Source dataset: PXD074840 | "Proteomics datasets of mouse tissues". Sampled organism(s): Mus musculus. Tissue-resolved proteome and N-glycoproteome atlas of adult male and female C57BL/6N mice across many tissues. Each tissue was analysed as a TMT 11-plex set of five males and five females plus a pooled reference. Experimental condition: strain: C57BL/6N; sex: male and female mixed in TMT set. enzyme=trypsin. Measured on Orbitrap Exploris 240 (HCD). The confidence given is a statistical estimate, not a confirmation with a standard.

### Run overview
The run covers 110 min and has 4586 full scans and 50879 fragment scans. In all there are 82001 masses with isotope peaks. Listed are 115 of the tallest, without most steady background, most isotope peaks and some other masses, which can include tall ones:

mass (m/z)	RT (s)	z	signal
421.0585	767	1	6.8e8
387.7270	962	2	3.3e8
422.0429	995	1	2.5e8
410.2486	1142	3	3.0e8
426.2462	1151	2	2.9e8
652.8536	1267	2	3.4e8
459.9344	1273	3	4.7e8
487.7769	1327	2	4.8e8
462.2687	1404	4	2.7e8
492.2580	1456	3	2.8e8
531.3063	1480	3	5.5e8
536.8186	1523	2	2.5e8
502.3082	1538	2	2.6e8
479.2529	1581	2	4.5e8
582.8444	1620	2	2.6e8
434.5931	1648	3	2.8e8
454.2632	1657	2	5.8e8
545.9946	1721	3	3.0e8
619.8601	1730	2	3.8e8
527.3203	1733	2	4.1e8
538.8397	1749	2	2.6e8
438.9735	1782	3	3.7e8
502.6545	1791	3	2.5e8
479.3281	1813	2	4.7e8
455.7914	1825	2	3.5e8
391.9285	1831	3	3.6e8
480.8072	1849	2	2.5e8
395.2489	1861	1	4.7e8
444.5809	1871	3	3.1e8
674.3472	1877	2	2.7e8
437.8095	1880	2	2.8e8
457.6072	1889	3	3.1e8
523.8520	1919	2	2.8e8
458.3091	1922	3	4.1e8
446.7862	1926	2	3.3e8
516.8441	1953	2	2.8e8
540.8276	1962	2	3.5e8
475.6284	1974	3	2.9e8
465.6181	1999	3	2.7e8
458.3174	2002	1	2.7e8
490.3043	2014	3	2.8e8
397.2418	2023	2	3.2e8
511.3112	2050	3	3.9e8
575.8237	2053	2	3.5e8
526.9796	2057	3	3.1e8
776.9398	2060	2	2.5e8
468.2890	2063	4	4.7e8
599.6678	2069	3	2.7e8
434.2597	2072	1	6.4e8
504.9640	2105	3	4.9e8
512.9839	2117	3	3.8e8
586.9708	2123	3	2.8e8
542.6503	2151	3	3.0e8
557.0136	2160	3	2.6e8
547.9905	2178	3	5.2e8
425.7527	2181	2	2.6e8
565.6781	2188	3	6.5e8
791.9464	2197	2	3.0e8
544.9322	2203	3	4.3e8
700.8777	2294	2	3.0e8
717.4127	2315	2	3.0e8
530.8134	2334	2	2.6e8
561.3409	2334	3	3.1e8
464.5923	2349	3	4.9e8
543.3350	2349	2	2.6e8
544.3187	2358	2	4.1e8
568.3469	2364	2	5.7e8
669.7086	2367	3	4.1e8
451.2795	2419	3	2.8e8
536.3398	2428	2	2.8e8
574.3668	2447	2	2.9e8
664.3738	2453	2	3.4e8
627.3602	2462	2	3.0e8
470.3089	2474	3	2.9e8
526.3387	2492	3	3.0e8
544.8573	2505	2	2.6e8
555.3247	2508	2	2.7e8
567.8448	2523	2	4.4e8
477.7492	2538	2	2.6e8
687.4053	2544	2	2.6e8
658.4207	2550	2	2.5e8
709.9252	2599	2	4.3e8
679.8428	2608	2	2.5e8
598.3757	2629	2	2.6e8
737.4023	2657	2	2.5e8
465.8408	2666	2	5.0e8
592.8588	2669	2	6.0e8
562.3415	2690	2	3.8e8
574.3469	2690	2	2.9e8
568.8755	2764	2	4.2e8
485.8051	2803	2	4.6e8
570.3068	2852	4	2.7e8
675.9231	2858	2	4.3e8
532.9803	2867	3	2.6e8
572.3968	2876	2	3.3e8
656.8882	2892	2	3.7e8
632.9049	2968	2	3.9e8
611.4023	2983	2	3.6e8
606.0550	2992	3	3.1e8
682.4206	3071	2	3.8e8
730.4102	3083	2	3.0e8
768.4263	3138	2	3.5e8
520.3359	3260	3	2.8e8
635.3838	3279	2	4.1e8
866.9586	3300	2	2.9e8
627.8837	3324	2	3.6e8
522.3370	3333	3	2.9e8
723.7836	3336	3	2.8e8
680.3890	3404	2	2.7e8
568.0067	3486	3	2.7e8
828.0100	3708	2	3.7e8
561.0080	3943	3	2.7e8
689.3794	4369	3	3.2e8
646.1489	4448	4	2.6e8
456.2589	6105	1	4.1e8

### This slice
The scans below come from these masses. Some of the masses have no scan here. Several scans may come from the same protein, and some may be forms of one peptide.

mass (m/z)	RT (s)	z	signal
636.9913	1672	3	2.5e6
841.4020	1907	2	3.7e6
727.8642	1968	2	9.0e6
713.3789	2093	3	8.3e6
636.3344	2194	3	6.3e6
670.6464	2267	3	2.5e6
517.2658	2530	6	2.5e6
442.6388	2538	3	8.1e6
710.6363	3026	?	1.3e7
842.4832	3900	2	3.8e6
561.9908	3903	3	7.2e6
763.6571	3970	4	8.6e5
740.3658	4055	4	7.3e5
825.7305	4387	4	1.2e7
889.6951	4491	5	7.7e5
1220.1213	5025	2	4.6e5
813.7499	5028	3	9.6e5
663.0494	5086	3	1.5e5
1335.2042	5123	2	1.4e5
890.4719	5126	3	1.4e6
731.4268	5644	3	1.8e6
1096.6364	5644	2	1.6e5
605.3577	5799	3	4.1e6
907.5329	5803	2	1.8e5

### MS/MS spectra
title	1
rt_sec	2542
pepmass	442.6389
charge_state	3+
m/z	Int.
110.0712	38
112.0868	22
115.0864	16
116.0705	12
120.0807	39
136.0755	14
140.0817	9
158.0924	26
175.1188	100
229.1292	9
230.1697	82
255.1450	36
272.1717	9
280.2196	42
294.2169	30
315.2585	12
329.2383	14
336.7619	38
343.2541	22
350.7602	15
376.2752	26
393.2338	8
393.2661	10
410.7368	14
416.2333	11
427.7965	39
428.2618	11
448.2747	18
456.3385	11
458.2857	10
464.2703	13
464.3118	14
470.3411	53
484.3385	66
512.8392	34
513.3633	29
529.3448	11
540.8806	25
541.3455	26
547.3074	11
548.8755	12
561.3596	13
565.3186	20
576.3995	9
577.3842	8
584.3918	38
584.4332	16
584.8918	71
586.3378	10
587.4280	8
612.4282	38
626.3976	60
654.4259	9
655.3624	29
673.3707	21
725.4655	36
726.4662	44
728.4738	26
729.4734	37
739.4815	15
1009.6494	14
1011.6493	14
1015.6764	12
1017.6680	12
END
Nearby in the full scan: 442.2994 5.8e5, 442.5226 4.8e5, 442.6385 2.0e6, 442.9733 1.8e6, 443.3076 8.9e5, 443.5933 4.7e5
Peptide candidates:
1. (+229.16)-K(+229.16)LPGIIAR [almost certain, 99%]
Protein: Histamine N-methyltransferase (Hnmt, Q91VF2)
Interpreted peaks: 175.1188 = y1 | 529.3448 = y5 | 626.3976 = y6 | 739.4815 = y7 | 587.4280 = b1 | 294.2169 = b1(2+) | 350.7602 = b2(2+) | 427.7965 = b4(2+) | 484.3385 = b5(2+) | 540.8806 = b6(2+) | 576.3995 = b7(2+) | 158.0924 = y1-NH3 | 229.1292 = y2-NH3 | 112.0868 = imm(R-NH3) | 230.1697 = intact tag

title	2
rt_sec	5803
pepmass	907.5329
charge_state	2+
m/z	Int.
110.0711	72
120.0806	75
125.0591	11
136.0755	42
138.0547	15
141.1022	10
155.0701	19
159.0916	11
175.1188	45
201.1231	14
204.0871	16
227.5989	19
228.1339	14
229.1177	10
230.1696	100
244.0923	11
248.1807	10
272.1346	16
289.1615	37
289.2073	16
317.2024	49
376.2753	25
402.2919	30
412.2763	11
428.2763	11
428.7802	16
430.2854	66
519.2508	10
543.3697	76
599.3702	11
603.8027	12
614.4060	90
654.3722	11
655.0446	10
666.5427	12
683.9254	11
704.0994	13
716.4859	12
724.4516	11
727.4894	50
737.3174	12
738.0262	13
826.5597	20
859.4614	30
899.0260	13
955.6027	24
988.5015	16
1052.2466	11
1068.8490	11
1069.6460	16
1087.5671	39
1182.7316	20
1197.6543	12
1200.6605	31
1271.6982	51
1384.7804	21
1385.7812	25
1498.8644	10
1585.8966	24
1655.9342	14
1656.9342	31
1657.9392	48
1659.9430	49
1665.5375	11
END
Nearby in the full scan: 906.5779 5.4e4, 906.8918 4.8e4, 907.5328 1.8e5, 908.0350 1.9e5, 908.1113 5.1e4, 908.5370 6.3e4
Peptide candidates:
1. (+229.16)-SLLAIVENLLTENR [almost certain, 99%]
Protein: Cytochrome P450 2D10 (Cyp2d10, P24456)
Interpreted peaks: 175.1188 = y1 | 289.1615 = y2 | 519.2508 = y4 | 859.4614 = y7 | 988.5015 = y8 | 1087.5671 = y9 | 1200.6605 = y10 | 1271.6982 = y11 | 1384.7804 = y12 | 317.2024 = b1 | 430.2854 = b2 | 543.3697 = b3 | 614.4060 = b4 | 727.4894 = b5 | 826.5597 = b6 | 955.6027 = b7 | 1069.6460 = b8 | 1182.7316 = b9 | 272.1346 = y2-NH3 | 412.2763 = b2-H2O | 289.2073 = a1 | 402.2919 = a2 | 899.0260 = precursor-NH3(2+) | 201.1231 = int VE-CO | 228.1339 = int NL | 229.1177 = int VE | 244.0923 = int EN | 230.1696 = intact tag | 1385.7812 = y12 M+1

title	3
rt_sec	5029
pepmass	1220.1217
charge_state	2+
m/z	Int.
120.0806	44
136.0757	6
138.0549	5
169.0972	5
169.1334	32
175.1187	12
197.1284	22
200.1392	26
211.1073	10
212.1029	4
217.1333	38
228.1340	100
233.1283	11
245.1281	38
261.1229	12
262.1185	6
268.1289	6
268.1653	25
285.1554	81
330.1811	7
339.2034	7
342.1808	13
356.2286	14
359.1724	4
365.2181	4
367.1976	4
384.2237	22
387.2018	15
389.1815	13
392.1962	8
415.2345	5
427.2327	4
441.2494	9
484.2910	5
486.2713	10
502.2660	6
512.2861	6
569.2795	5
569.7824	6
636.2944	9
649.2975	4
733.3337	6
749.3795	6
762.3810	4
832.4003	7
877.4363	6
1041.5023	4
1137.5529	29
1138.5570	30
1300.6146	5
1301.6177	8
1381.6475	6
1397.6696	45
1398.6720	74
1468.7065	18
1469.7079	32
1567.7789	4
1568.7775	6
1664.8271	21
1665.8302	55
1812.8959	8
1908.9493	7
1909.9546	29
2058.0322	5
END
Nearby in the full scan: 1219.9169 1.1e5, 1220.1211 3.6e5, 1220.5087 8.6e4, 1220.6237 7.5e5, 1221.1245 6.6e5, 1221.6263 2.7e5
Peptide candidates:
1. NLGVFPFPVAPYPYQLC(+57.02)AVMR [almost certain, 99%]
Protein: Cytochrome P450 2D10 (Cyp2d10, P24456)
Interpreted peaks: 175.1187 = y1 | 636.2944 = y5 | 749.3795 = y6 | 877.4363 = y7 | 1137.5529 = y9 | 1300.6146 = y10 | 1397.6696 = y11 | 1468.7065 = y12 | 1567.7789 = y13 | 1664.8271 = y14 | 1908.9493 = y16 | 228.1340 = b2 | 285.1554 = b3 | 384.2237 = b4 | 211.1073 = b2-NH3 | 268.1289 = b3-NH3 | 367.1976 = b4-NH3 | 200.1392 = a2 | 356.2286 = a4 | 169.0972 = int AP | 169.1334 = int PV-CO | 197.1284 = int PV | 217.1333 = int FP-CO | 233.1283 = int PY-CO | 245.1281 = int FP | 261.1229 = int PY | 268.1653 = int PVA | 342.1808 = int PFP | 365.2181 = int PVAP | 389.1815 = int PYQ | 392.1962 = int FPF | 415.2345 = int FPVA | 441.2494 = int PFPV | 502.2660 = int PYQL | 512.2861 = int PFPVA | 649.2975 = int PYPYQ | 733.3337 = int PYQLC(+57.02)A | 762.3810 = int PYPYQL | 120.0806 = imm(F) | 136.0757 = imm(Y) | 1138.5570 = y9 M+1 | 1398.6720 = y11 M+1 | 1568.7775 = y13 M+1

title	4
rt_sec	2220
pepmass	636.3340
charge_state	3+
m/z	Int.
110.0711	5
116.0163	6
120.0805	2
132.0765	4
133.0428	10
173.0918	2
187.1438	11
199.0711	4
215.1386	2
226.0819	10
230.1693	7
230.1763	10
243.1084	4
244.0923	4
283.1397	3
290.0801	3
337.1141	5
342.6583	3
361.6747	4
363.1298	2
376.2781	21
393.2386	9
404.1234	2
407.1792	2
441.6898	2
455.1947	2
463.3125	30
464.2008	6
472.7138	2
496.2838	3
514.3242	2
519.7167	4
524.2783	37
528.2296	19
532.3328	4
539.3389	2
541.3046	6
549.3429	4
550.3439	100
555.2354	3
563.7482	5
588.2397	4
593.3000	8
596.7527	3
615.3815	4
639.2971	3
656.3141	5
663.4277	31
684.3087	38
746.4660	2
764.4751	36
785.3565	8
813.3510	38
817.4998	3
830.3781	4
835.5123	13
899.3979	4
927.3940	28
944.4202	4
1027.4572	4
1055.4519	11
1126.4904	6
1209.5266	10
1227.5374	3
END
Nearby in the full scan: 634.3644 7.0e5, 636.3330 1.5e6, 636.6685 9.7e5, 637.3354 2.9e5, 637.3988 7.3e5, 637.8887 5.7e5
Peptide candidates: no confident match

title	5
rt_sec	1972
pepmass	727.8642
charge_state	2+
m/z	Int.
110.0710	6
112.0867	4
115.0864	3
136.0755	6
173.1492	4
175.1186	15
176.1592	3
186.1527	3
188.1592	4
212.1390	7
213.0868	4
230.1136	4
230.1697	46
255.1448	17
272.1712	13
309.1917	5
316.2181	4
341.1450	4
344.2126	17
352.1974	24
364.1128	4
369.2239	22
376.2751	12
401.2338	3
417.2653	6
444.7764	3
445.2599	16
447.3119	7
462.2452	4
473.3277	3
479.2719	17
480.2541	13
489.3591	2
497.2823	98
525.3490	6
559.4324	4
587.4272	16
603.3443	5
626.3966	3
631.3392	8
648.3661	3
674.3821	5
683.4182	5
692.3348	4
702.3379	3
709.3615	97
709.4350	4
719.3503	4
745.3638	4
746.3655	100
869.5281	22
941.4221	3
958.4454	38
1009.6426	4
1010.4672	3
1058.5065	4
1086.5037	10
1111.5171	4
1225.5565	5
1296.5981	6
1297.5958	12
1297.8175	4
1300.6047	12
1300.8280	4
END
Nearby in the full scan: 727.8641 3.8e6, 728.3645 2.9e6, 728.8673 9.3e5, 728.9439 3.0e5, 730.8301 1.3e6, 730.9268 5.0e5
Peptide candidates:
1. (+229.16)-NTWDPDQPPR [almost certain, 99%]
Protein: Cytochrome P450 2D10 (Cyp2d10, P24456)
Interpreted peaks: 175.1186 = y1 | 272.1712 = y2 | 369.2239 = y3 | 497.2823 = y4 | 709.3615 = y6 | 1010.4672 = y8 | 1111.5171 = y9 | 344.2126 = b1 | 445.2599 = b2 | 631.3392 = b3 | 746.3655 = b4 | 958.4454 = b6 | 1086.5037 = b7 | 255.1448 = y2-NH3 | 352.1974 = y3-NH3 | 479.2719 = y4-H2O | 480.2541 = y4-NH3 | 692.3348 = y6-NH3 | 941.4221 = b6-NH3 | 316.2181 = a1 | 417.2653 = a2 | 603.3443 = a3 | 1058.5065 = a7 | 719.3503 = precursor-NH3(2+) | 213.0868 = int DP | 341.1450 = int PDQ | 112.0867 = imm(R-NH3) | 230.1697 = intact tag

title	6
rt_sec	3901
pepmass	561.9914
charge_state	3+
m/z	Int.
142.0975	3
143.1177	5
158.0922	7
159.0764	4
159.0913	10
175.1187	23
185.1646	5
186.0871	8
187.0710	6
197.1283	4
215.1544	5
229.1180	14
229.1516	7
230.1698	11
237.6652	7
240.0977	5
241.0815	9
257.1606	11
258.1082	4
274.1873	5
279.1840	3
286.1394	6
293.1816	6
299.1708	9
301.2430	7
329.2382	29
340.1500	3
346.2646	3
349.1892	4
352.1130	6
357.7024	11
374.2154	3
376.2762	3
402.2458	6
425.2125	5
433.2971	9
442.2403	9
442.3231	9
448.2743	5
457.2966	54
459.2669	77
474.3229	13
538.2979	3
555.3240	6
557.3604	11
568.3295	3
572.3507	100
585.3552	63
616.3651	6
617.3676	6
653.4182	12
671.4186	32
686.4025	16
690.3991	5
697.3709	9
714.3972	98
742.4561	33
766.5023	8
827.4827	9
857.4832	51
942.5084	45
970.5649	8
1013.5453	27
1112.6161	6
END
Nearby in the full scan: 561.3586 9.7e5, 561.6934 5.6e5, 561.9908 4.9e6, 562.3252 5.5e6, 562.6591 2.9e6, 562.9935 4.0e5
Peptide candidates:
1. (+229.16)-VQQEIDAVIGQVR [almost certain, 99%]
Protein: Cytochrome P450 2D10 (Cyp2d10, P24456)
Interpreted peaks: 175.1187 = y1 | 274.1873 = y2 | 402.2458 = y3 | 459.2669 = y4 | 572.3507 = y5 | 671.4186 = y6 | 742.4561 = y7 | 857.4832 = y8 | 970.5649 = y9 | 329.2382 = b1 | 457.2966 = b2 | 585.3552 = b3 | 714.3972 = b4 | 827.4827 = b5 | 942.5084 = b6 | 1013.5453 = b7 | 1112.6161 = b8 | 158.0922 = y1-NH3 | 257.1606 = y2-NH3 | 442.2403 = y4-NH3 | 555.3240 = y5-NH3 | 568.3295 = b3-NH3 | 697.3709 = b4-NH3 | 301.2430 = a1 | 557.3604 = a3 | 686.4025 = a4 | 159.0764 = int DA-CO | 186.0871 = int GQ | 187.0710 = int DA | 229.1180 = int ID | 240.0977 = int QE-H2O | 258.1082 = int QE | 286.1394 = int DAV | 299.1708 = int IGQ | 230.1698 = intact tag

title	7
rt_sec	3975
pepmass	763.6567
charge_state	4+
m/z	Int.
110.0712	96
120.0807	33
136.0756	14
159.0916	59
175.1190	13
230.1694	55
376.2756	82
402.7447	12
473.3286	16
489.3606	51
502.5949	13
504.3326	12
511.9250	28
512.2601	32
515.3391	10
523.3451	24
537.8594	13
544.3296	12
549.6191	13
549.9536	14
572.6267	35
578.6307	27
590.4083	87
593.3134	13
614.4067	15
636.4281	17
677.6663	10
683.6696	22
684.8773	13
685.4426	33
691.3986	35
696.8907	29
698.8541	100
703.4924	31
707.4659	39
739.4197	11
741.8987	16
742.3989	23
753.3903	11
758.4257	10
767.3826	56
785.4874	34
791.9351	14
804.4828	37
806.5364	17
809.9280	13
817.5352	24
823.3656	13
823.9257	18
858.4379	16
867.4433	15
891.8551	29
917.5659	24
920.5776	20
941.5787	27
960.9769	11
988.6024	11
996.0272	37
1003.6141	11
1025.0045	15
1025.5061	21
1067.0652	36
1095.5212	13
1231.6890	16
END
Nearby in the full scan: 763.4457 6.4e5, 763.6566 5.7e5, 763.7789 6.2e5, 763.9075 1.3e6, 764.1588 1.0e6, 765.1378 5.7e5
Peptide candidates:
1. (+229.16)-FTDDDK(+229.16)TDHLSWEWNLTIK(+229.16) [almost certain, 99%]
Protein: Rho GDP-dissociation inhibitor 1 (Arhgdia, Q99PT1)
Interpreted peaks: 376.2756 = y1 | 489.3606 = y2 | 590.4083 = y3 | 703.4924 = y4 | 817.5352 = y5 | 1003.6141 = y6 | 593.3134 = b3 | 823.3656 = b5 | 698.8541 = b8(2+) | 767.3826 = b9(2+) | 511.9250 = b9(3+) | 823.9257 = b10(2+) | 549.6191 = b10(3+) | 867.4433 = b11(2+) | 578.6307 = b11(3+) | 1025.0045 = b13(2+) | 683.6696 = b13(3+) | 858.4379 = b11-H2O(2+) | 110.0712 = imm(H) | 120.0807 = imm(F) | 159.0916 = imm(W) | 230.1694 = intact tag | 512.2601 = b9(3+) M+1 | 549.9536 = b10(3+) M+1 | 1025.5061 = b13(2+) M+1

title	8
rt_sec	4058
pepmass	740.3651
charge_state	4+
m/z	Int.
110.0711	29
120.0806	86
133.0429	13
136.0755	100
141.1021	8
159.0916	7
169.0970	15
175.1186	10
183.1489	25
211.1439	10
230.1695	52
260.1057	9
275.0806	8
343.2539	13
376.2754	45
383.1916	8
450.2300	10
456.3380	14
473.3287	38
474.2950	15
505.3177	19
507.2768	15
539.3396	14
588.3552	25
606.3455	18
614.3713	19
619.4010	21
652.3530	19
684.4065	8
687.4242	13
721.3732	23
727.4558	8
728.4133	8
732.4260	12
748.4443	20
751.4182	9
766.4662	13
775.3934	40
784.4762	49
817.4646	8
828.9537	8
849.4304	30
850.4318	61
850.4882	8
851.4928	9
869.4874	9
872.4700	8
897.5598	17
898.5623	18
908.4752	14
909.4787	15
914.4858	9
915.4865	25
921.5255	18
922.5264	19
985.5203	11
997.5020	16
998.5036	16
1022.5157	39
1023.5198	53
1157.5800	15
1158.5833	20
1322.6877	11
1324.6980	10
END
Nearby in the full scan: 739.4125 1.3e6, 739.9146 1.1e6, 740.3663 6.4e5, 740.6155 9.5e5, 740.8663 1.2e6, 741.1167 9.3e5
Peptide candidates:
1. (+229.16)-NYVDQYSEVC(+57.02)VQMLMHMQPK(+229.16) [highly likely, 90%]
Protein: a variant or close relative of Prosaposin (Psap, Q61207)
Interpreted peaks: 376.2754 = y1 | 473.3287 = y2 | 732.4260 = y4 | 869.4874 = y5 | 507.2768 = b2 | 606.3455 = b3 | 721.3732 = b4 | 849.4304 = b5 | 110.0711 = imm(H) | 133.0429 = imm(C(cam)) | 136.0755 = imm(Y) | 230.1695 = intact tag
Looks chimeric with: (+229.16)-AIAELGIYPAVDPLDSTSR, charge 3, m/z 739.74; its peaks: 175.1186 = y1 | 450.2300 = y4 | 614.3713 = b4 | 727.4558 = b5 | 775.3934 = y7 | 784.4762 = b6 | 897.5598 = b7 | 1157.5800 = y11

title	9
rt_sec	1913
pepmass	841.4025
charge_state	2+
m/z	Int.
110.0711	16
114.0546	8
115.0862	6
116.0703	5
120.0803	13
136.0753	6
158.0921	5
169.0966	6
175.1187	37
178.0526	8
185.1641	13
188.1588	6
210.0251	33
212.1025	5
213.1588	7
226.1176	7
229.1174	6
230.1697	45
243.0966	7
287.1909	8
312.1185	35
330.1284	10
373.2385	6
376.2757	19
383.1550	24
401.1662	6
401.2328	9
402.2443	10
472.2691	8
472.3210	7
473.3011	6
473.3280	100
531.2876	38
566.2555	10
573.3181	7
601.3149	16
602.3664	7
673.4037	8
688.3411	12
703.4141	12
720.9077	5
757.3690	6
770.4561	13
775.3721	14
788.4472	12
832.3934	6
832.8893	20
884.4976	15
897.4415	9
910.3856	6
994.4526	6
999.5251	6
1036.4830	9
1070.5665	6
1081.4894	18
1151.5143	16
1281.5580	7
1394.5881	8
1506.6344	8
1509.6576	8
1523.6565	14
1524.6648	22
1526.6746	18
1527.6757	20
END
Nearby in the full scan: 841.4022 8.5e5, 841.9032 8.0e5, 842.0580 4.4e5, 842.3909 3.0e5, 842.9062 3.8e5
Peptide candidates:
1. (+229.16)-GNAESSFNDENLR [almost certain, 99%]
Protein: Cytochrome P450 2D10 (Cyp2d10, P24456)
Interpreted peaks: 175.1187 = y1 | 402.2443 = y3 | 531.2876 = y4 | 994.4526 = y8 | 1081.4894 = y9 | 1281.5580 = y11 | 287.1909 = b1 | 401.2328 = b2 | 472.2691 = b3 | 601.3149 = b4 | 688.3411 = b5 | 775.3721 = b6 | 1036.4830 = b8 | 1151.5143 = b9 | 1394.5881 = b11 | 158.0921 = y1-NH3 | 757.3690 = b6-H2O | 373.2385 = a2 | 573.3181 = a4 | 832.3934 = precursor-H2O(2+) | 832.8893 = precursor-NH3(2+) | 120.0803 = imm(F) | 230.1697 = intact tag

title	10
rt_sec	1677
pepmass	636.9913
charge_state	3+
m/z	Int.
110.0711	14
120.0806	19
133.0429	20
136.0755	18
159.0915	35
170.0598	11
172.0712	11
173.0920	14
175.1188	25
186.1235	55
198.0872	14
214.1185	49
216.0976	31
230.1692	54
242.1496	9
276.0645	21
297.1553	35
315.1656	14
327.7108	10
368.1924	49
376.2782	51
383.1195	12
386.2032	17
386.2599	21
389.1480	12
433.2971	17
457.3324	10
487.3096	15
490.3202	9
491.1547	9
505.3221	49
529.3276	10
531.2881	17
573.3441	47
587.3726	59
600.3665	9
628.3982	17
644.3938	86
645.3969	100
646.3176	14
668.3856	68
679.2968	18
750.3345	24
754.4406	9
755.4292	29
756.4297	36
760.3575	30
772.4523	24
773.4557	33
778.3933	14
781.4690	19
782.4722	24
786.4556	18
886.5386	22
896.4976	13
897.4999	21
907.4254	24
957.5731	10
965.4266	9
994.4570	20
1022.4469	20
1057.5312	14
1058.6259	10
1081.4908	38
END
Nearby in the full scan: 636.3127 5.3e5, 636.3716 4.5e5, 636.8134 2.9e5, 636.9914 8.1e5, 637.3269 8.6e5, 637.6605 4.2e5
Compared with scan 9, the neutral mass is about 227.16 Da heavier. Shared peaks include scan 9's y1, y4, y8 and y9. Moved by the same mass: scan 9's b2 to 628.3982 (b4 here).
Peptide candidates:
1. VK(+229.16)GNAESSFNDENLR [highly likely, 90%]
Protein: Cytochrome P450 2D10 (Cyp2d10, P24456)
Interpreted peaks: 175.1188 = y1 | 531.2881 = y4 | 646.3176 = y5 | 760.3575 = y6 | 907.4254 = y7 | 994.4570 = y8 | 1081.4908 = y9 | 457.3324 = b2 | 628.3982 = b4 | 897.4999 = b7-H2O | 120.0806 = imm(F) | 230.1692 = intact tag

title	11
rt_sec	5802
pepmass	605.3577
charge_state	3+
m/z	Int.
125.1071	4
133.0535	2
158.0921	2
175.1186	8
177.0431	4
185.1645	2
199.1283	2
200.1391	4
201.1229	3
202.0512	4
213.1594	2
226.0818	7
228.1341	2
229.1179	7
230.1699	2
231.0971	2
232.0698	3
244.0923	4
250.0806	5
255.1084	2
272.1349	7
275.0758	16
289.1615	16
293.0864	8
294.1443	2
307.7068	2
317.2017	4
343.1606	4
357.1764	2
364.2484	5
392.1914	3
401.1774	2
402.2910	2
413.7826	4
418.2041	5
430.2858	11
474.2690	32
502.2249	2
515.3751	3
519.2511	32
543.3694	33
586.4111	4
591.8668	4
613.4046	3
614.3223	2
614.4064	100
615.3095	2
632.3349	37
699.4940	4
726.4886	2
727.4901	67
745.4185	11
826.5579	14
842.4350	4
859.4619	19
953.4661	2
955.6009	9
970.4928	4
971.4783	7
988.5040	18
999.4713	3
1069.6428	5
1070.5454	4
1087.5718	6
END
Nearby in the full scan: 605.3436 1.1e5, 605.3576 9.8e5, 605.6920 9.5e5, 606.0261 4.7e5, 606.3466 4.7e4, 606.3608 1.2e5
Same neutral mass as scan 2, in a different charge state and at about the same time. The peaks in common include scan 2's b7, b8, y1, y2, y4, y7, y8 and y9.
Peptide candidates:
1. (+229.16)-SLLAIVENLLTENR [almost certain, 99%]
Protein: Cytochrome P450 2D10 (Cyp2d10, P24456)
Interpreted peaks: 175.1186 = y1 | 289.1615 = y2 | 418.2041 = y3 | 519.2511 = y4 | 632.3349 = y5 | 745.4185 = y6 | 859.4619 = y7 | 988.5040 = y8 | 1087.5718 = y9 | 317.2017 = b1 | 430.2858 = b2 | 543.3694 = b3 | 614.4064 = b4 | 727.4901 = b5 | 826.5579 = b6 | 955.6009 = b7 | 1069.6428 = b8 | 158.0921 = y1-NH3 | 272.1349 = y2-NH3 | 401.1774 = y3-NH3 | 502.2249 = y4-NH3 | 614.3223 = y5-H2O | 615.3095 = y5-NH3 | 842.4350 = y7-NH3 | 970.4928 = y8-H2O | 971.4783 = y8-NH3 | 1070.5454 = y9-NH3 | 402.2910 = a2 | 515.3751 = a3 | 586.4111 = a4 | 699.4940 = a5 | 185.1645 = int IV-CO | 200.1391 = int NL-CO | 201.1229 = int VE-CO | 213.1594 = int IV | 226.0818 = int EN-H2O | 228.1341 = int NL | 229.1179 = int VE | 231.0971 = int TE | 244.0923 = int EN | 343.1606 = int VEN | 357.1764 = int ENL | 230.1699 = intact tag

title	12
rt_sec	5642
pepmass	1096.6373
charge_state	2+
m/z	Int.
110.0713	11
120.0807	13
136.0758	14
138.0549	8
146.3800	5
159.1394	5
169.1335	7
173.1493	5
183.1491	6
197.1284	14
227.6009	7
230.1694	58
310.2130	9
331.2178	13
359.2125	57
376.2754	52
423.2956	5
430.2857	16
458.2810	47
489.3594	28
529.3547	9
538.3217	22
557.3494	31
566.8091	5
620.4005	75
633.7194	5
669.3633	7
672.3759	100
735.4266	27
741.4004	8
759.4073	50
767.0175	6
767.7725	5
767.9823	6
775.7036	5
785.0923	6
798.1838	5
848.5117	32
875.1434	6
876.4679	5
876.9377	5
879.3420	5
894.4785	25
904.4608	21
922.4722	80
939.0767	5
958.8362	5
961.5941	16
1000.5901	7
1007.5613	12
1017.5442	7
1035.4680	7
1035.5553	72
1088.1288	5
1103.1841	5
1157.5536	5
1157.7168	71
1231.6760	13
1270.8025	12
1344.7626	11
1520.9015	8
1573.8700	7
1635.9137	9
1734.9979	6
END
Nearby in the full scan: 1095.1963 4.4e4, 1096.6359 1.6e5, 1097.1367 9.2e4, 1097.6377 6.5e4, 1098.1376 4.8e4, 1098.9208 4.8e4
Peptide candidates:
1. (+229.16)-EVVDSYLPVILDMIK(+229.16) [almost certain, 99%]
Protein: Prosaposin (Psap, Q61207)
Interpreted peaks: 376.2754 = y1 | 489.3594 = y2 | 620.4005 = y3 | 735.4266 = y4 | 848.5117 = y5 | 961.5941 = y6 | 1157.7168 = y8 | 1270.8025 = y9 | 1520.9015 = y11 | 1635.9137 = y12 | 1734.9979 = y13 | 359.2125 = b1 | 458.2810 = b2 | 557.3494 = b3 | 672.3759 = b4 | 759.4073 = b5 | 922.4722 = b6 | 1035.5553 = b7 | 1231.6760 = b9 | 1344.7626 = b10 | 741.4004 = b5-H2O | 904.4608 = b6-H2O | 1017.5442 = b7-H2O | 331.2178 = a1 | 430.2857 = a2 | 529.3547 = a3 | 894.4785 = a6 | 1007.5613 = a7 | 1088.1288 = precursor-NH3(2+) | 169.1335 = int PV-CO | 197.1284 = int PV | 310.2130 = int LPV | 423.2956 = int LPVI | 538.3217 = int PVILD | 669.3633 = int PVILDM | 136.0758 = imm(Y) | 230.1694 = intact tag

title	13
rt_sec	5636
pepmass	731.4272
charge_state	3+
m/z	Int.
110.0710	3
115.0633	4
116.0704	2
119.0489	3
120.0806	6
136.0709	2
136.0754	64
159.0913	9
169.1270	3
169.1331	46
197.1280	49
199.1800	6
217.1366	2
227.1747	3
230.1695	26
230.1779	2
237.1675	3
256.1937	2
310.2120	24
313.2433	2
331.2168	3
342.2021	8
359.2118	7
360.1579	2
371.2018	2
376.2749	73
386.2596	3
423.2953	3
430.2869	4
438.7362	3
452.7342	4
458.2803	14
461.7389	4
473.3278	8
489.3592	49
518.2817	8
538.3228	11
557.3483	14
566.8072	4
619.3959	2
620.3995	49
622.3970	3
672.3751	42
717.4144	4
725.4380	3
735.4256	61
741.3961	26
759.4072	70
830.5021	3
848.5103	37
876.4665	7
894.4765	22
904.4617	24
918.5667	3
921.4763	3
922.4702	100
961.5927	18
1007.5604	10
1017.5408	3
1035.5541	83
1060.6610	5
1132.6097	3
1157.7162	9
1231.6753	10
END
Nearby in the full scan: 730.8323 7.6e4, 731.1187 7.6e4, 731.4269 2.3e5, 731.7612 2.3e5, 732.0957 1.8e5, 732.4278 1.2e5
The same neutral mass as scan 12, in a different charge state and at about the same time. Recurring here: scan 12's b9, y1, y2, y3, y4, y5, y6 and y8.
Peptide candidates:
1. (+229.16)-EVVDSYLPVILDMIK(+229.16) [almost certain, 99%]
Protein: Prosaposin (Psap, Q61207)
Interpreted peaks: 376.2749 = y1 | 489.3592 = y2 | 620.3995 = y3 | 735.4256 = y4 | 848.5103 = y5 | 961.5927 = y6 | 1060.6610 = y7 | 1157.7162 = y8 | 359.2118 = b1 | 458.2803 = b2 | 557.3483 = b3 | 672.3751 = b4 | 759.4072 = b5 | 922.4702 = b6 | 1035.5541 = b7 | 1132.6097 = b8 | 1231.6753 = b9 | 717.4144 = y4-H2O | 830.5021 = y5-H2O | 741.3961 = b5-H2O | 904.4617 = b6-H2O | 1017.5408 = b7-H2O | 331.2168 = a1 | 430.2869 = a2 | 894.4765 = a6 | 1007.5604 = a7 | 169.1331 = int PV-CO | 197.1280 = int PV | 199.1800 = int IL-CO | 227.1747 = int IL | 310.2120 = int LPV | 342.2021 = int ILD | 360.1579 = int LDM | 423.2953 = int LPVI | 538.3228 = int PVILD | 136.0754 = imm(Y) | 230.1695 = intact tag

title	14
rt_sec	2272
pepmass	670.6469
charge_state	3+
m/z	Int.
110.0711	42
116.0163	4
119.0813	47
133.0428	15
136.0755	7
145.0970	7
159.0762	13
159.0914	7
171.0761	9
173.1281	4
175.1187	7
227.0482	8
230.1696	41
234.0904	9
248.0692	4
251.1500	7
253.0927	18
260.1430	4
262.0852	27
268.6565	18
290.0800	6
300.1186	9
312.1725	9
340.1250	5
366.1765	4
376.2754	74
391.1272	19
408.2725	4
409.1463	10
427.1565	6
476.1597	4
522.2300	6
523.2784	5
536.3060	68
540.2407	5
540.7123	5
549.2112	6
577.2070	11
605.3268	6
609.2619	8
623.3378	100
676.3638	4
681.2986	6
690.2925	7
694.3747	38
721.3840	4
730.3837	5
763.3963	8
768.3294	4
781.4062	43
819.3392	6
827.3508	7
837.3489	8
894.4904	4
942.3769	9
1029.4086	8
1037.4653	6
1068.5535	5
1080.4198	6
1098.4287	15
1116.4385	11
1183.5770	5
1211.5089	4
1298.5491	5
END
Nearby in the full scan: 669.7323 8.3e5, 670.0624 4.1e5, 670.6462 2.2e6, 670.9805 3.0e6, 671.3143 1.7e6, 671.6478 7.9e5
Peptide candidates:
1. TC(+57.02)EWIHDSSLSASC(+57.02)K(+229.16) [almost certain, 99%]
Protein: Prosaposin (Psap, Q61207)
Interpreted peaks: 376.2754 = y1 | 536.3060 = y2 | 268.6565 = y2(2+) | 623.3378 = y3 | 312.1725 = y3(2+) | 694.3747 = y4 | 781.4062 = y5 | 894.4904 = y6 | 1068.5535 = y8 | 1183.5770 = y9 | 262.0852 = b2 | 391.1272 = b3 | 577.2070 = b4 | 690.2925 = b5 | 827.3508 = b6 | 942.3769 = b7 | 1029.4086 = b8 | 1116.4385 = b9 | 260.1430 = y2-NH3(2+) | 605.3268 = y3-H2O | 676.3638 = y4-H2O | 763.3963 = y5-H2O | 1098.4287 = b9-H2O | 1211.5089 = b10-H2O | 1298.5491 = b11-H2O | 234.0904 = a2 | 549.2112 = a4 | 159.0762 = int SA | 248.0692 = int SC(+57.02) | 251.1500 = int IH | 253.0927 = int HD | 290.0800 = int C(+57.02)E | 340.1250 = int HDS | 366.1765 = int IHD | 427.1565 = int HDSS | 476.1597 = int C(+57.02)EW | 110.0711 = imm(H) | 133.0428 = imm(C(cam)) | 159.0914 = imm(W) | 230.1696 = intact tag

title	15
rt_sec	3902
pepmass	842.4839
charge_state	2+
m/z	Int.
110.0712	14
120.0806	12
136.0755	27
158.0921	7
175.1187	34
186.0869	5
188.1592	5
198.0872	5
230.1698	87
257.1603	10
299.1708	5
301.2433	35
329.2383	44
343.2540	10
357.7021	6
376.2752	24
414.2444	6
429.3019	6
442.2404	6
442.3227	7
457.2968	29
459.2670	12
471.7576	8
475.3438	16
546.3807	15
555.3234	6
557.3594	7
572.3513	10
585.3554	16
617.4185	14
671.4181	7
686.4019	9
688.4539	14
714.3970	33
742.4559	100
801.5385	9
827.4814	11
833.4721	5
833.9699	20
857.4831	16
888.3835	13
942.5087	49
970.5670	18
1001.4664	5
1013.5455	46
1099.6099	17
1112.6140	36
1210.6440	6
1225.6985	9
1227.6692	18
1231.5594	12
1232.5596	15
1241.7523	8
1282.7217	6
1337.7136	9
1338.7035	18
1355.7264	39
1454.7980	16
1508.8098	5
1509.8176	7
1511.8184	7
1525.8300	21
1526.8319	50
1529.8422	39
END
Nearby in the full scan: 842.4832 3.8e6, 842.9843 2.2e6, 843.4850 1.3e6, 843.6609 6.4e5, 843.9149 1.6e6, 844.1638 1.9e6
Same neutral mass as scan 6, in a different charge state and at about the same time. Shared peaks include that scan's b8, y1, y4, y5, y6, y7, y8 and y9.
Peptide candidates:
1. (+229.16)-VQQEIDAVIGQVR [almost certain, 99%]
Protein: Cytochrome P450 2D10 (Cyp2d10, P24456)
Interpreted peaks: 175.1187 = y1 | 459.2670 = y4 | 572.3513 = y5 | 671.4181 = y6 | 742.4559 = y7 | 857.4831 = y8 | 970.5670 = y9 | 1099.6099 = y10 | 1227.6692 = y11 | 1355.7264 = y12 | 329.2383 = b1 | 457.2968 = b2 | 585.3554 = b3 | 714.3970 = b4 | 827.4814 = b5 | 942.5087 = b6 | 1013.5455 = b7 | 1112.6140 = b8 | 1225.6985 = b9 | 1282.7217 = b10 | 158.0921 = y1-NH3 | 257.1603 = y2-NH3 | 442.2404 = y4-NH3 | 555.3234 = y5-NH3 | 1210.6440 = y11-NH3 | 1337.7136 = y12-H2O | 1338.7035 = y12-NH3 | 301.2433 = a1 | 429.3019 = a2 | 557.3594 = a3 | 686.4019 = a4 | 833.4721 = precursor-H2O(2+) | 833.9699 = precursor-NH3(2+) | 186.0869 = int GQ | 299.1708 = int IGQ | 230.1698 = intact tag

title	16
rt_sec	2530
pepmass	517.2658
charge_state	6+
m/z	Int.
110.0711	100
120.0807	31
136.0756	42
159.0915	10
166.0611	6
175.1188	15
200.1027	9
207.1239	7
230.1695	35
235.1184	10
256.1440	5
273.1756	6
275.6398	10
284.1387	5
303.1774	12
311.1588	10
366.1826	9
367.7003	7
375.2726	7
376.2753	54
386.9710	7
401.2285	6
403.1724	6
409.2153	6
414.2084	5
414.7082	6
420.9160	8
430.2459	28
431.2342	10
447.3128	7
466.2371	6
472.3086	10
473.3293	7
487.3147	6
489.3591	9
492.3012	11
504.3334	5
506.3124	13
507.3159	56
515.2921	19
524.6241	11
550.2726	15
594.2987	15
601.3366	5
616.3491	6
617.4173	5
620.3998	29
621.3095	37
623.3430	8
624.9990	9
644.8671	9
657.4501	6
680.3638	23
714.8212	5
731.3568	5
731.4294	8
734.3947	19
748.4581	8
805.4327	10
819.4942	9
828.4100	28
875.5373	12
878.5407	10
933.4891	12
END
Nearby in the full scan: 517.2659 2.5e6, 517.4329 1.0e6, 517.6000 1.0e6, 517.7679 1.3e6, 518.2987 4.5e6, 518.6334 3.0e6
Peptide candidates:
1. (+229.16)-VYMGHGGK(+229.16)PWVSDFNHPHYQAGR [almost certain, 99%]
Protein: Cytosolic non-specific dipeptidase (Cndp2, Q9D1A2)
Interpreted peaks: 175.1188 = y1 | 303.1774 = y3 | 431.2342 = y4 | 594.2987 = y5 | 731.3568 = y6 | 366.1826 = y6(2+) | 828.4100 = y7 | 414.7082 = y7(2+) | 714.8212 = y12(2+) | 492.3012 = b2 | 623.3430 = b3 | 680.3638 = b4 | 409.2153 = b5(2+) | 466.2371 = b7(2+) | 644.8671 = b8(2+) | 430.2459 = b8(3+) | 524.6241 = b10(3+) | 624.9990 = b13(3+) | 414.2084 = y4-NH3 | 200.1027 = int QA | 207.1239 = int HP-CO | 235.1184 = int HP | 256.1440 = int PW-CO | 284.1387 = int PW | 472.3086 = int GGK(+229.16) | 110.0711 = imm(H) | 120.0807 = imm(F) | 136.0756 = imm(Y) | 159.0915 = imm(W) | 230.1695 = intact tag

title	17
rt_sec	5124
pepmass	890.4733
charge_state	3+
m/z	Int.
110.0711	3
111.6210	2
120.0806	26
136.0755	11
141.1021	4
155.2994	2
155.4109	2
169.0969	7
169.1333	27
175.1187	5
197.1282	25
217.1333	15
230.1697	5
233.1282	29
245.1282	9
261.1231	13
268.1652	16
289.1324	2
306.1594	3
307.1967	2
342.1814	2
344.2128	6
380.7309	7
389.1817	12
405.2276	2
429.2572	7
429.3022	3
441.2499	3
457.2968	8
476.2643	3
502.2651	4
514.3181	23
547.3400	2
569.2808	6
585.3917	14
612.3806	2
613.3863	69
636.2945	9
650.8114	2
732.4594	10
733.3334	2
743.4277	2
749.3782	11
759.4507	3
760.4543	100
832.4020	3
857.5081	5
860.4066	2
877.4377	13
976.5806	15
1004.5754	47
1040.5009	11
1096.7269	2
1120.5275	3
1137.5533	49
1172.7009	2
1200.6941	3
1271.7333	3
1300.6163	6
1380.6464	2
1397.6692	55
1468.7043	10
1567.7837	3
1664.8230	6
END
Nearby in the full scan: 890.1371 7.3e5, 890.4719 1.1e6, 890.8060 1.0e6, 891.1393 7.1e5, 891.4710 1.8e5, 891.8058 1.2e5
Peptide candidates:
1. (+229.16)-NLGVFPFPVAPYPYQLC(+57.02)AVMR via the M+1 peak [almost certain, 99%]
Protein: Cytochrome P450 2D10 (Cyp2d10, P24456)
Interpreted peaks: 175.1187 = y1 | 306.1594 = y2 | 405.2276 = y3 | 476.2643 = y4 | 636.2945 = y5 | 749.3782 = y6 | 877.4377 = y7 | 1040.5009 = y8 | 1137.5533 = y9 | 569.2808 = y9(2+) | 1300.6163 = y10 | 650.8114 = y10(2+) | 1397.6692 = y11 | 1468.7043 = y12 | 1567.7837 = y13 | 1664.8230 = y14 | 344.2128 = b1 | 457.2968 = b2 | 514.3181 = b3 | 613.3863 = b4 | 760.4543 = b5 | 857.5081 = b6 | 1004.5754 = b7 | 1200.6941 = b9 | 1271.7333 = b10 | 289.1324 = y2-NH3 | 860.4066 = y7-NH3 | 1120.5275 = y9-NH3 | 1380.6464 = y11-NH3 | 743.4277 = b5-NH3 | 429.3022 = a2 | 585.3917 = a4 | 732.4594 = a5 | 976.5806 = a7 | 1172.7009 = a9 | 141.1021 = int AP-CO | 169.0969 = int AP | 169.1333 = int PV-CO | 197.1282 = int PV | 217.1333 = int FP-CO | 233.1282 = int PY-CO | 245.1282 = int FP | 261.1231 = int PY | 268.1652 = int PVA | 342.1814 = int PFP | 389.1817 = int PYQ | 441.2499 = int PFPV | 502.2651 = int PYQL | 733.3334 = int PYQLC(+57.02)A | 120.0806 = imm(F) | 136.0755 = imm(Y) | 230.1697 = intact tag

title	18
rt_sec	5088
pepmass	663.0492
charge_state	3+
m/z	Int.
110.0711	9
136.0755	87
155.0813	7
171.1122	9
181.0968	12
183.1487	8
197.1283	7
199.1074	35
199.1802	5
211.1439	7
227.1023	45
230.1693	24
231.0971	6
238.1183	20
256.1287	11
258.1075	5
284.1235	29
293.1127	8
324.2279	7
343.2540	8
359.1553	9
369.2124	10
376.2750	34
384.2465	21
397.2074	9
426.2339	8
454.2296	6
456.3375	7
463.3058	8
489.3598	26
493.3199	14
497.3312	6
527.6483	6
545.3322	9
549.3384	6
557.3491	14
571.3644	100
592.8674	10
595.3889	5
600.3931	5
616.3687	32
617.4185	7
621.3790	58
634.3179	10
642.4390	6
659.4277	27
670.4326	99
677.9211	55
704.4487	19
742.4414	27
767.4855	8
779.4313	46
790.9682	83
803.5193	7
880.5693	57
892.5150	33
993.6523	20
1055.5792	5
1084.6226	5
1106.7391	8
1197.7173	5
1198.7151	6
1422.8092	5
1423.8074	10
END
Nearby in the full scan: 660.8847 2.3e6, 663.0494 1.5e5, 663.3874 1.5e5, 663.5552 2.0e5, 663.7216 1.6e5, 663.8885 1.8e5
Peptide candidates:
1. (+229.16)-MLAAYLYEVSQLK(+229.16) [almost certain, 99%]
Protein: Cytosolic non-specific dipeptidase (Cndp2, Q9D1A2)
Interpreted peaks: 376.2750 = y1 | 489.3598 = y2 | 617.4185 = y3 | 704.4487 = y4 | 803.5193 = y5 | 545.3322 = b3 | 616.3687 = b4 | 779.4313 = b5 | 892.5150 = b6 | 1055.5792 = b7 | 600.3931 = y3-NH3 | 136.0755 = imm(Y) | 230.1693 = intact tag

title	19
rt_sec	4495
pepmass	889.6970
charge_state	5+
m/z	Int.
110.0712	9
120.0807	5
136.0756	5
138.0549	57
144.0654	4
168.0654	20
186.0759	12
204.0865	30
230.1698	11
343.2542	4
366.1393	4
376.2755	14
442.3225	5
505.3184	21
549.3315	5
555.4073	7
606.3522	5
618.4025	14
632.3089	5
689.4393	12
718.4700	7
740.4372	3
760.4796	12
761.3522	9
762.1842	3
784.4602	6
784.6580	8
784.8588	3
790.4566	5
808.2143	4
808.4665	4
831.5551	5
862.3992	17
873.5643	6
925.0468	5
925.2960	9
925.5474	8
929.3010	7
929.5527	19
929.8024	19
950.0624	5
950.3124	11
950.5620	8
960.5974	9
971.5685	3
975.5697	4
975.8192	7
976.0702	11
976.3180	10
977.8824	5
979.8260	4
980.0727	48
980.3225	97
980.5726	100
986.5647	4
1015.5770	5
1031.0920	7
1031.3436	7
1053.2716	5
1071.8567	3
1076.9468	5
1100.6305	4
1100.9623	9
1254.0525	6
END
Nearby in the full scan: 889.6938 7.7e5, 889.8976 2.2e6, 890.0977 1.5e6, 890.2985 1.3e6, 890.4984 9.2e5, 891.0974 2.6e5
Peptide candidates:
1. (+229.16)-LVLYLEHNLEK(+229.16)NSTK(+229.16)EEILAALEK(+229.16) carrying about 730 Da of N-glycan of unsettled composition [highly likely, 90%]
Protein: Prosaposin (Psap, Q61207)
Interpreted peaks: 376.2755 = y1 | 505.3184 = y2 | 618.4025 = y3 | 689.4393 = y4 | 760.4796 = y5 | 873.5643 = y6 | 343.2542 = b1 | 442.3225 = b2 | 555.4073 = b3 | 718.4700 = b4 | 831.5551 = b5 | 960.5974 = b6 | 549.3315 = b7(2+) | 606.3522 = b8(2+) | 138.0549 = ox HexNAc fragment | 144.0654 = ox HexNAc fragment | 168.0654 = ox HexNAc-2H2O | 186.0759 = ox HexNAc-H2O | 204.0865 = ox HexNAc | 366.1393 = ox HexHexNAc | 929.3010 = Y0(4+) | 980.0727 = Y1(4+) | 110.0712 = imm(H) | 136.0756 = imm(Y) | 230.1698 = intact tag | 929.5527 = Y0(4+) M+1 | 929.8024 = Y0(4+) M+2 | 980.3225 = Y1(4+) M+1 | 980.5726 = Y1(4+) M+2

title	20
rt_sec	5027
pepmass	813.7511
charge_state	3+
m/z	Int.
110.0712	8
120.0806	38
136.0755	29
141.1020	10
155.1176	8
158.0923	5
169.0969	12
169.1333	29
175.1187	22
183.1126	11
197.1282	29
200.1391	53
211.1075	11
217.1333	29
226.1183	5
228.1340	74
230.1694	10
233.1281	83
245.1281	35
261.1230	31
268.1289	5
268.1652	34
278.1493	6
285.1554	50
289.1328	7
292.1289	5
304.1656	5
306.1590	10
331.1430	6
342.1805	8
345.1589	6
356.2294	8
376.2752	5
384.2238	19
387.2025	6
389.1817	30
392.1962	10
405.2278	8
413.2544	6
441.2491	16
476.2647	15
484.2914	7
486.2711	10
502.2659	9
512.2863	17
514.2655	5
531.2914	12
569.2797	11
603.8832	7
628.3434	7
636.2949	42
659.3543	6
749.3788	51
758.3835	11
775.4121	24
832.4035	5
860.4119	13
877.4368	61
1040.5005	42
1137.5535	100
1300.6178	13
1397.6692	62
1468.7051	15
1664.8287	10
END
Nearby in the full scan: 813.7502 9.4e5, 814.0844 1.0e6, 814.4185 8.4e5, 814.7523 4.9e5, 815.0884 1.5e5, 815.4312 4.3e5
The same neutral mass as scan 3, in a different charge state and at about the same time. Recurring here: scan 3's y5, y6, y7, y9, y10, y11, y12 and y14.
Peptide candidates:
1. NLGVFPFPVAPYPYQLC(+57.02)AVMR [almost certain, 99%]
Protein: Cytochrome P450 2D10 (Cyp2d10, P24456)
Interpreted peaks: 175.1187 = y1 | 306.1590 = y2 | 405.2278 = y3 | 476.2647 = y4 | 636.2949 = y5 | 749.3788 = y6 | 877.4368 = y7 | 1040.5005 = y8 | 1137.5535 = y9 | 569.2797 = y9(2+) | 1300.6178 = y10 | 1397.6692 = y11 | 1468.7051 = y12 | 1664.8287 = y14 | 228.1340 = b2 | 285.1554 = b3 | 384.2238 = b4 | 531.2914 = b5 | 628.3434 = b6 | 775.4121 = b7 | 158.0923 = y1-NH3 | 289.1328 = y2-NH3 | 860.4119 = y7-NH3 | 211.1075 = b2-NH3 | 268.1289 = b3-NH3 | 514.2655 = b5-NH3 | 758.3835 = b7-NH3 | 200.1391 = a2 | 356.2294 = a4 | 141.1020 = int AP-CO | 169.0969 = int AP | 169.1333 = int PV-CO | 197.1282 = int PV | 217.1333 = int FP-CO | 233.1281 = int PY-CO | 245.1281 = int FP | 261.1230 = int PY | 268.1652 = int PVA | 292.1289 = int YQ | 304.1656 = int GVF | 331.1430 = int C(+57.02)AV | 342.1805 = int PFP | 345.1589 = int LC(+57.02)A | 389.1817 = int PYQ | 392.1962 = int FPF | 441.2491 = int PFPV | 502.2659 = int PYQL | 512.2863 = int PFPVA | 120.0806 = imm(F) | 136.0755 = imm(Y)

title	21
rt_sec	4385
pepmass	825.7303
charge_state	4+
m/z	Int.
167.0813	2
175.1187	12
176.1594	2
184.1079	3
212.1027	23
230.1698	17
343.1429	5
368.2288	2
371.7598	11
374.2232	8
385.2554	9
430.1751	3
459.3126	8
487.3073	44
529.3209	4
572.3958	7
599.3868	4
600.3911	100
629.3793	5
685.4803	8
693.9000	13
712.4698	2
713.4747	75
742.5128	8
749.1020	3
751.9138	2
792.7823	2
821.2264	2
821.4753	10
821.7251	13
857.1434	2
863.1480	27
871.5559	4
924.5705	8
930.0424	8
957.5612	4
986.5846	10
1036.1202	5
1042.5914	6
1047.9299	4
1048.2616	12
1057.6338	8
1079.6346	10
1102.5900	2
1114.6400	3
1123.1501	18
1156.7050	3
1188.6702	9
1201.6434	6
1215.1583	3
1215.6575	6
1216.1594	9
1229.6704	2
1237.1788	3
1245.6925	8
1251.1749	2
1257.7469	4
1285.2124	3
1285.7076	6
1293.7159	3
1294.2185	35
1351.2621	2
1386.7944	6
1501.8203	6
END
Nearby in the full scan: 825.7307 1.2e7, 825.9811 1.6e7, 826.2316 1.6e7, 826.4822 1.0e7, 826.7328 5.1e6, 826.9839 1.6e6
Peptide candidates:
1. (+229.16)-GSILIPNMSSVLK(+229.16)DETVWEK(+229.16)PLR [almost certain, 99%]
Protein: Cytochrome P450 2D10 (Cyp2d10, P24456)
Interpreted peaks: 175.1187 = y1 | 385.2554 = y3 | 742.5128 = y4 | 371.7598 = y4(2+) | 871.5559 = y5 | 1057.6338 = y6 | 529.3209 = y6(2+) | 1156.7050 = y7 | 1257.7469 = y8 | 629.3793 = y8(2+) | 1386.7944 = y9 | 693.9000 = y9(2+) | 1501.8203 = y10 | 930.0424 = y11(2+) | 986.5846 = y12(2+) | 1036.1202 = y13(2+) | 1079.6346 = y14(2+) | 1123.1501 = y15(2+) | 749.1020 = y15(3+) | 1188.6702 = y16(2+) | 792.7823 = y16(3+) | 1245.6925 = y17(2+) | 1294.2185 = y18(2+) | 863.1480 = y18(3+) | 374.2232 = b2 | 487.3073 = b3 | 600.3911 = b4 | 713.4747 = b5 | 924.5705 = b7 | 1229.6704 = b10 | 957.5612 = b14(2+) | 1042.5914 = b22(3+) | 368.2288 = y3-NH3 | 1114.6400 = y15-NH3(2+) | 1237.1788 = y17-NH3(2+) | 1285.2124 = y18-H2O(2+) | 1285.7076 = y18-NH3(2+) | 459.3126 = a3 | 572.3958 = a4 | 685.4803 = a5 | 821.2264 = precursor-H2O(4+) | 821.4753 = precursor-NH3(4+) | 184.1079 = int PN-CO | 212.1027 = int PN | 343.1429 = int PNM | 430.1751 = int PNMS | 230.1698 = intact tag | 821.7251 = precursor-NH3(4+) M+1

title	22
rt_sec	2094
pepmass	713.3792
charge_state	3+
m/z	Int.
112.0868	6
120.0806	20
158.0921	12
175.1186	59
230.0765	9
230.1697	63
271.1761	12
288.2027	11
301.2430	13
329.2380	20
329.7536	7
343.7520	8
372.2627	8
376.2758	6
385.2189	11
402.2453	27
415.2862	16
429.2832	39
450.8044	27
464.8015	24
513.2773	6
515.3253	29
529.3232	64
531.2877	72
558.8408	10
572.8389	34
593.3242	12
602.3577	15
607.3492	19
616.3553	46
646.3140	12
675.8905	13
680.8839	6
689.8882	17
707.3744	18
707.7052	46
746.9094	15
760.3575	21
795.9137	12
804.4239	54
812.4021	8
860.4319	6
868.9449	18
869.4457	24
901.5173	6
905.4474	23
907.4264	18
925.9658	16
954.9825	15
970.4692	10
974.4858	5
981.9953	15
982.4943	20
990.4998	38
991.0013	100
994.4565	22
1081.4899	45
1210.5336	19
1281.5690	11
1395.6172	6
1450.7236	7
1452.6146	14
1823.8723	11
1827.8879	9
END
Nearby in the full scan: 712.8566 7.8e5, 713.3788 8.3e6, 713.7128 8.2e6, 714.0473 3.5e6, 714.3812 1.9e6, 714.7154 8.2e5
Compared with scan 10, this peptide measures about 229.16 Da heavier. The peaks in common include that scan's y1, y4, y5, y6, y7, y8 and y9.
Peptide candidates:
1. (+229.16)-VK(+229.16)GNAESSFNDENLR [almost certain, 99%]
Protein: Cytochrome P450 2D10 (Cyp2d10, P24456)
Interpreted peaks: 175.1186 = y1 | 288.2027 = y2 | 402.2453 = y3 | 531.2877 = y4 | 646.3140 = y5 | 760.3575 = y6 | 907.4264 = y7 | 994.4565 = y8 | 1081.4899 = y9 | 1210.5336 = y10 | 1281.5690 = y11 | 1395.6172 = y12 | 905.4474 = y14(2+) | 329.2380 = b1 | 343.7520 = b2(2+) | 372.2627 = b3(2+) | 429.2832 = b4(2+) | 464.8015 = b5(2+) | 529.3232 = b6(2+) | 572.8389 = b7(2+) | 616.3553 = b8(2+) | 689.8882 = b9(2+) | 746.9094 = b10(2+) | 804.4239 = b11(2+) | 868.9449 = b12(2+) | 925.9658 = b13(2+) | 158.0921 = y1-NH3 | 271.1761 = y2-NH3 | 385.2189 = y3-NH3 | 513.2773 = y4-H2O | 607.3492 = b8-H2O(2+) | 680.8839 = b9-H2O(2+) | 795.9137 = b11-NH3(2+) | 860.4319 = b12-NH3(2+) | 301.2430 = a1 | 707.3744 = precursor-H2O(3+) | 707.7052 = precursor-NH3(3+) | 230.0765 = int ND | 415.2862 = int K(+229.16)G | 112.0868 = imm(R-NH3) | 120.0806 = imm(F) | 230.1697 = intact tag | 869.4457 = b12(2+) M+1

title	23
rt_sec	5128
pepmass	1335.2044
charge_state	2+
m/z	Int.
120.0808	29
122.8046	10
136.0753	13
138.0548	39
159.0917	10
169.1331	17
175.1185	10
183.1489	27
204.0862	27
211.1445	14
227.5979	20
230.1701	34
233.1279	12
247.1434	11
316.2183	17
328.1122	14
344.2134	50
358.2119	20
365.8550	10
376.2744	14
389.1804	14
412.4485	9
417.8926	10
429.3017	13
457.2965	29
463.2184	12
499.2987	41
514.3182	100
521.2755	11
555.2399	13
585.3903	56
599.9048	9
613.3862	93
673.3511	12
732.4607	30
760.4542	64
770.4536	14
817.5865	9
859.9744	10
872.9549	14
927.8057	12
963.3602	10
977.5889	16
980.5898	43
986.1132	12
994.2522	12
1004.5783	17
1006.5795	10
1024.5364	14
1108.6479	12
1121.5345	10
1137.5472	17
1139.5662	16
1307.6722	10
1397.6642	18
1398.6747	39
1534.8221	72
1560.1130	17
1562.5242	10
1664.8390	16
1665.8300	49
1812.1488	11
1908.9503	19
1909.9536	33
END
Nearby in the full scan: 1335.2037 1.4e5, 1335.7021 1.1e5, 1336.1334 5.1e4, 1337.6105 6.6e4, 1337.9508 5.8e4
Peptide candidates:
1. (+229.16)-NLGVFPFPVAPYPYQLC(+57.02)AVMR via the M+1 peak [highly likely, 90%]
Protein: Cytochrome P450 2D10 (Cyp2d10, P24456)
Interpreted peaks: 175.1185 = y1 | 1137.5472 = y9 | 1397.6642 = y11 | 1664.8390 = y14 | 1908.9503 = y16 | 344.2134 = b1 | 457.2965 = b2 | 514.3182 = b3 | 613.3862 = b4 | 760.4542 = b5 | 1004.5783 = b7 | 316.2183 = a1 | 429.3017 = a2 | 585.3903 = a4 | 732.4607 = a5 | 389.1804 = int PYQ | 120.0808 = imm(F) | 136.0753 = imm(Y) | 230.1701 = intact tag | 1398.6747 = y11 M+1 | 1665.8300 = y14 M+1 | 1909.9536 = y16 M+1

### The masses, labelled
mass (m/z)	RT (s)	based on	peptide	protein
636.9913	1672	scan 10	VK(+229.16)GNAESSFNDENLR	Cyp2d10
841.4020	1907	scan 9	(+229.16)-GNAESSFNDENLR	Cyp2d10
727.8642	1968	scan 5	(+229.16)-NTWDPDQPPR	Cyp2d10
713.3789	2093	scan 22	(+229.16)-VK(+229.16)GNAESSFNDENLR	Cyp2d10
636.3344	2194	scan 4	unknown	-
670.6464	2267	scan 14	TC(+57.02)EWIHDSSLSASC(+57.02)K(+229.16)	Psap
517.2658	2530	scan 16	(+229.16)-VYMGHGGK(+229.16)PWVSDFNHPHYQAGR	Cndp2
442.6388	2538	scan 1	(+229.16)-K(+229.16)LPGIIAR	Hnmt
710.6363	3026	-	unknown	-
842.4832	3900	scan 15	(+229.16)-VQQEIDAVIGQVR	Cyp2d10
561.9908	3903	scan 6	(+229.16)-VQQEIDAVIGQVR	Cyp2d10
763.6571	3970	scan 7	(+229.16)-FTDDDK(+229.16)TDHLSWEWNLTIK(+229.16)	Arhgdia
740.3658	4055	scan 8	(+229.16)-NYVDQYSEVC(+57.02)VQMLMHMQPK(+229.16)	a variant or close relative of Psap
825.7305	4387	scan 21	(+229.16)-GSILIPNMSSVLK(+229.16)DETVWEK(+229.16)PLR	Cyp2d10
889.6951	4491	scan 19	(+229.16)-LVLYLEHNLEK(+229.16)NSTK(+229.16)EEILAALEK(+229.16) carrying about 730 Da of N-glycan of unsettled composition	Psap
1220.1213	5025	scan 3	NLGVFPFPVAPYPYQLC(+57.02)AVMR	Cyp2d10
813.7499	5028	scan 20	NLGVFPFPVAPYPYQLC(+57.02)AVMR	Cyp2d10
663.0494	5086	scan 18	(+229.16)-MLAAYLYEVSQLK(+229.16)	Cndp2
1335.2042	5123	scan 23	(+229.16)-NLGVFPFPVAPYPYQLC(+57.02)AVMR via the M+1 peak	Cyp2d10
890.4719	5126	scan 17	(+229.16)-NLGVFPFPVAPYPYQLC(+57.02)AVMR via the M+1 peak	Cyp2d10
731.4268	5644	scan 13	(+229.16)-EVVDSYLPVILDMIK(+229.16)	Psap
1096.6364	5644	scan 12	(+229.16)-EVVDSYLPVILDMIK(+229.16)	Psap
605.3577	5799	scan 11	(+229.16)-SLLAIVENLLTENR	Cyp2d10
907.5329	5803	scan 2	(+229.16)-SLLAIVENLLTENR	Cyp2d10

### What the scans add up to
- Scans 2, 3, 5, 6, 9, 10, 11, 15, 17, 20, 21, 22 and 23: 7 peptides of Cytochrome P450 2D10 (Cyp2d10, P24456). These scans cover residues 249-272, 285-299, 334-346, 395-417 and 480-500 of its 504 residues.
- Scans 8, 12, 13, 14 and 19: 4 peptides of Prosaposin (Psap, Q61207) or of its close relatives.
- Scans 16 and 18: 2 peptides of Cytosolic non-specific dipeptidase (Cndp2, Q9D1A2). These scans cover residues 376-398 and 462-474 of its 475 residues.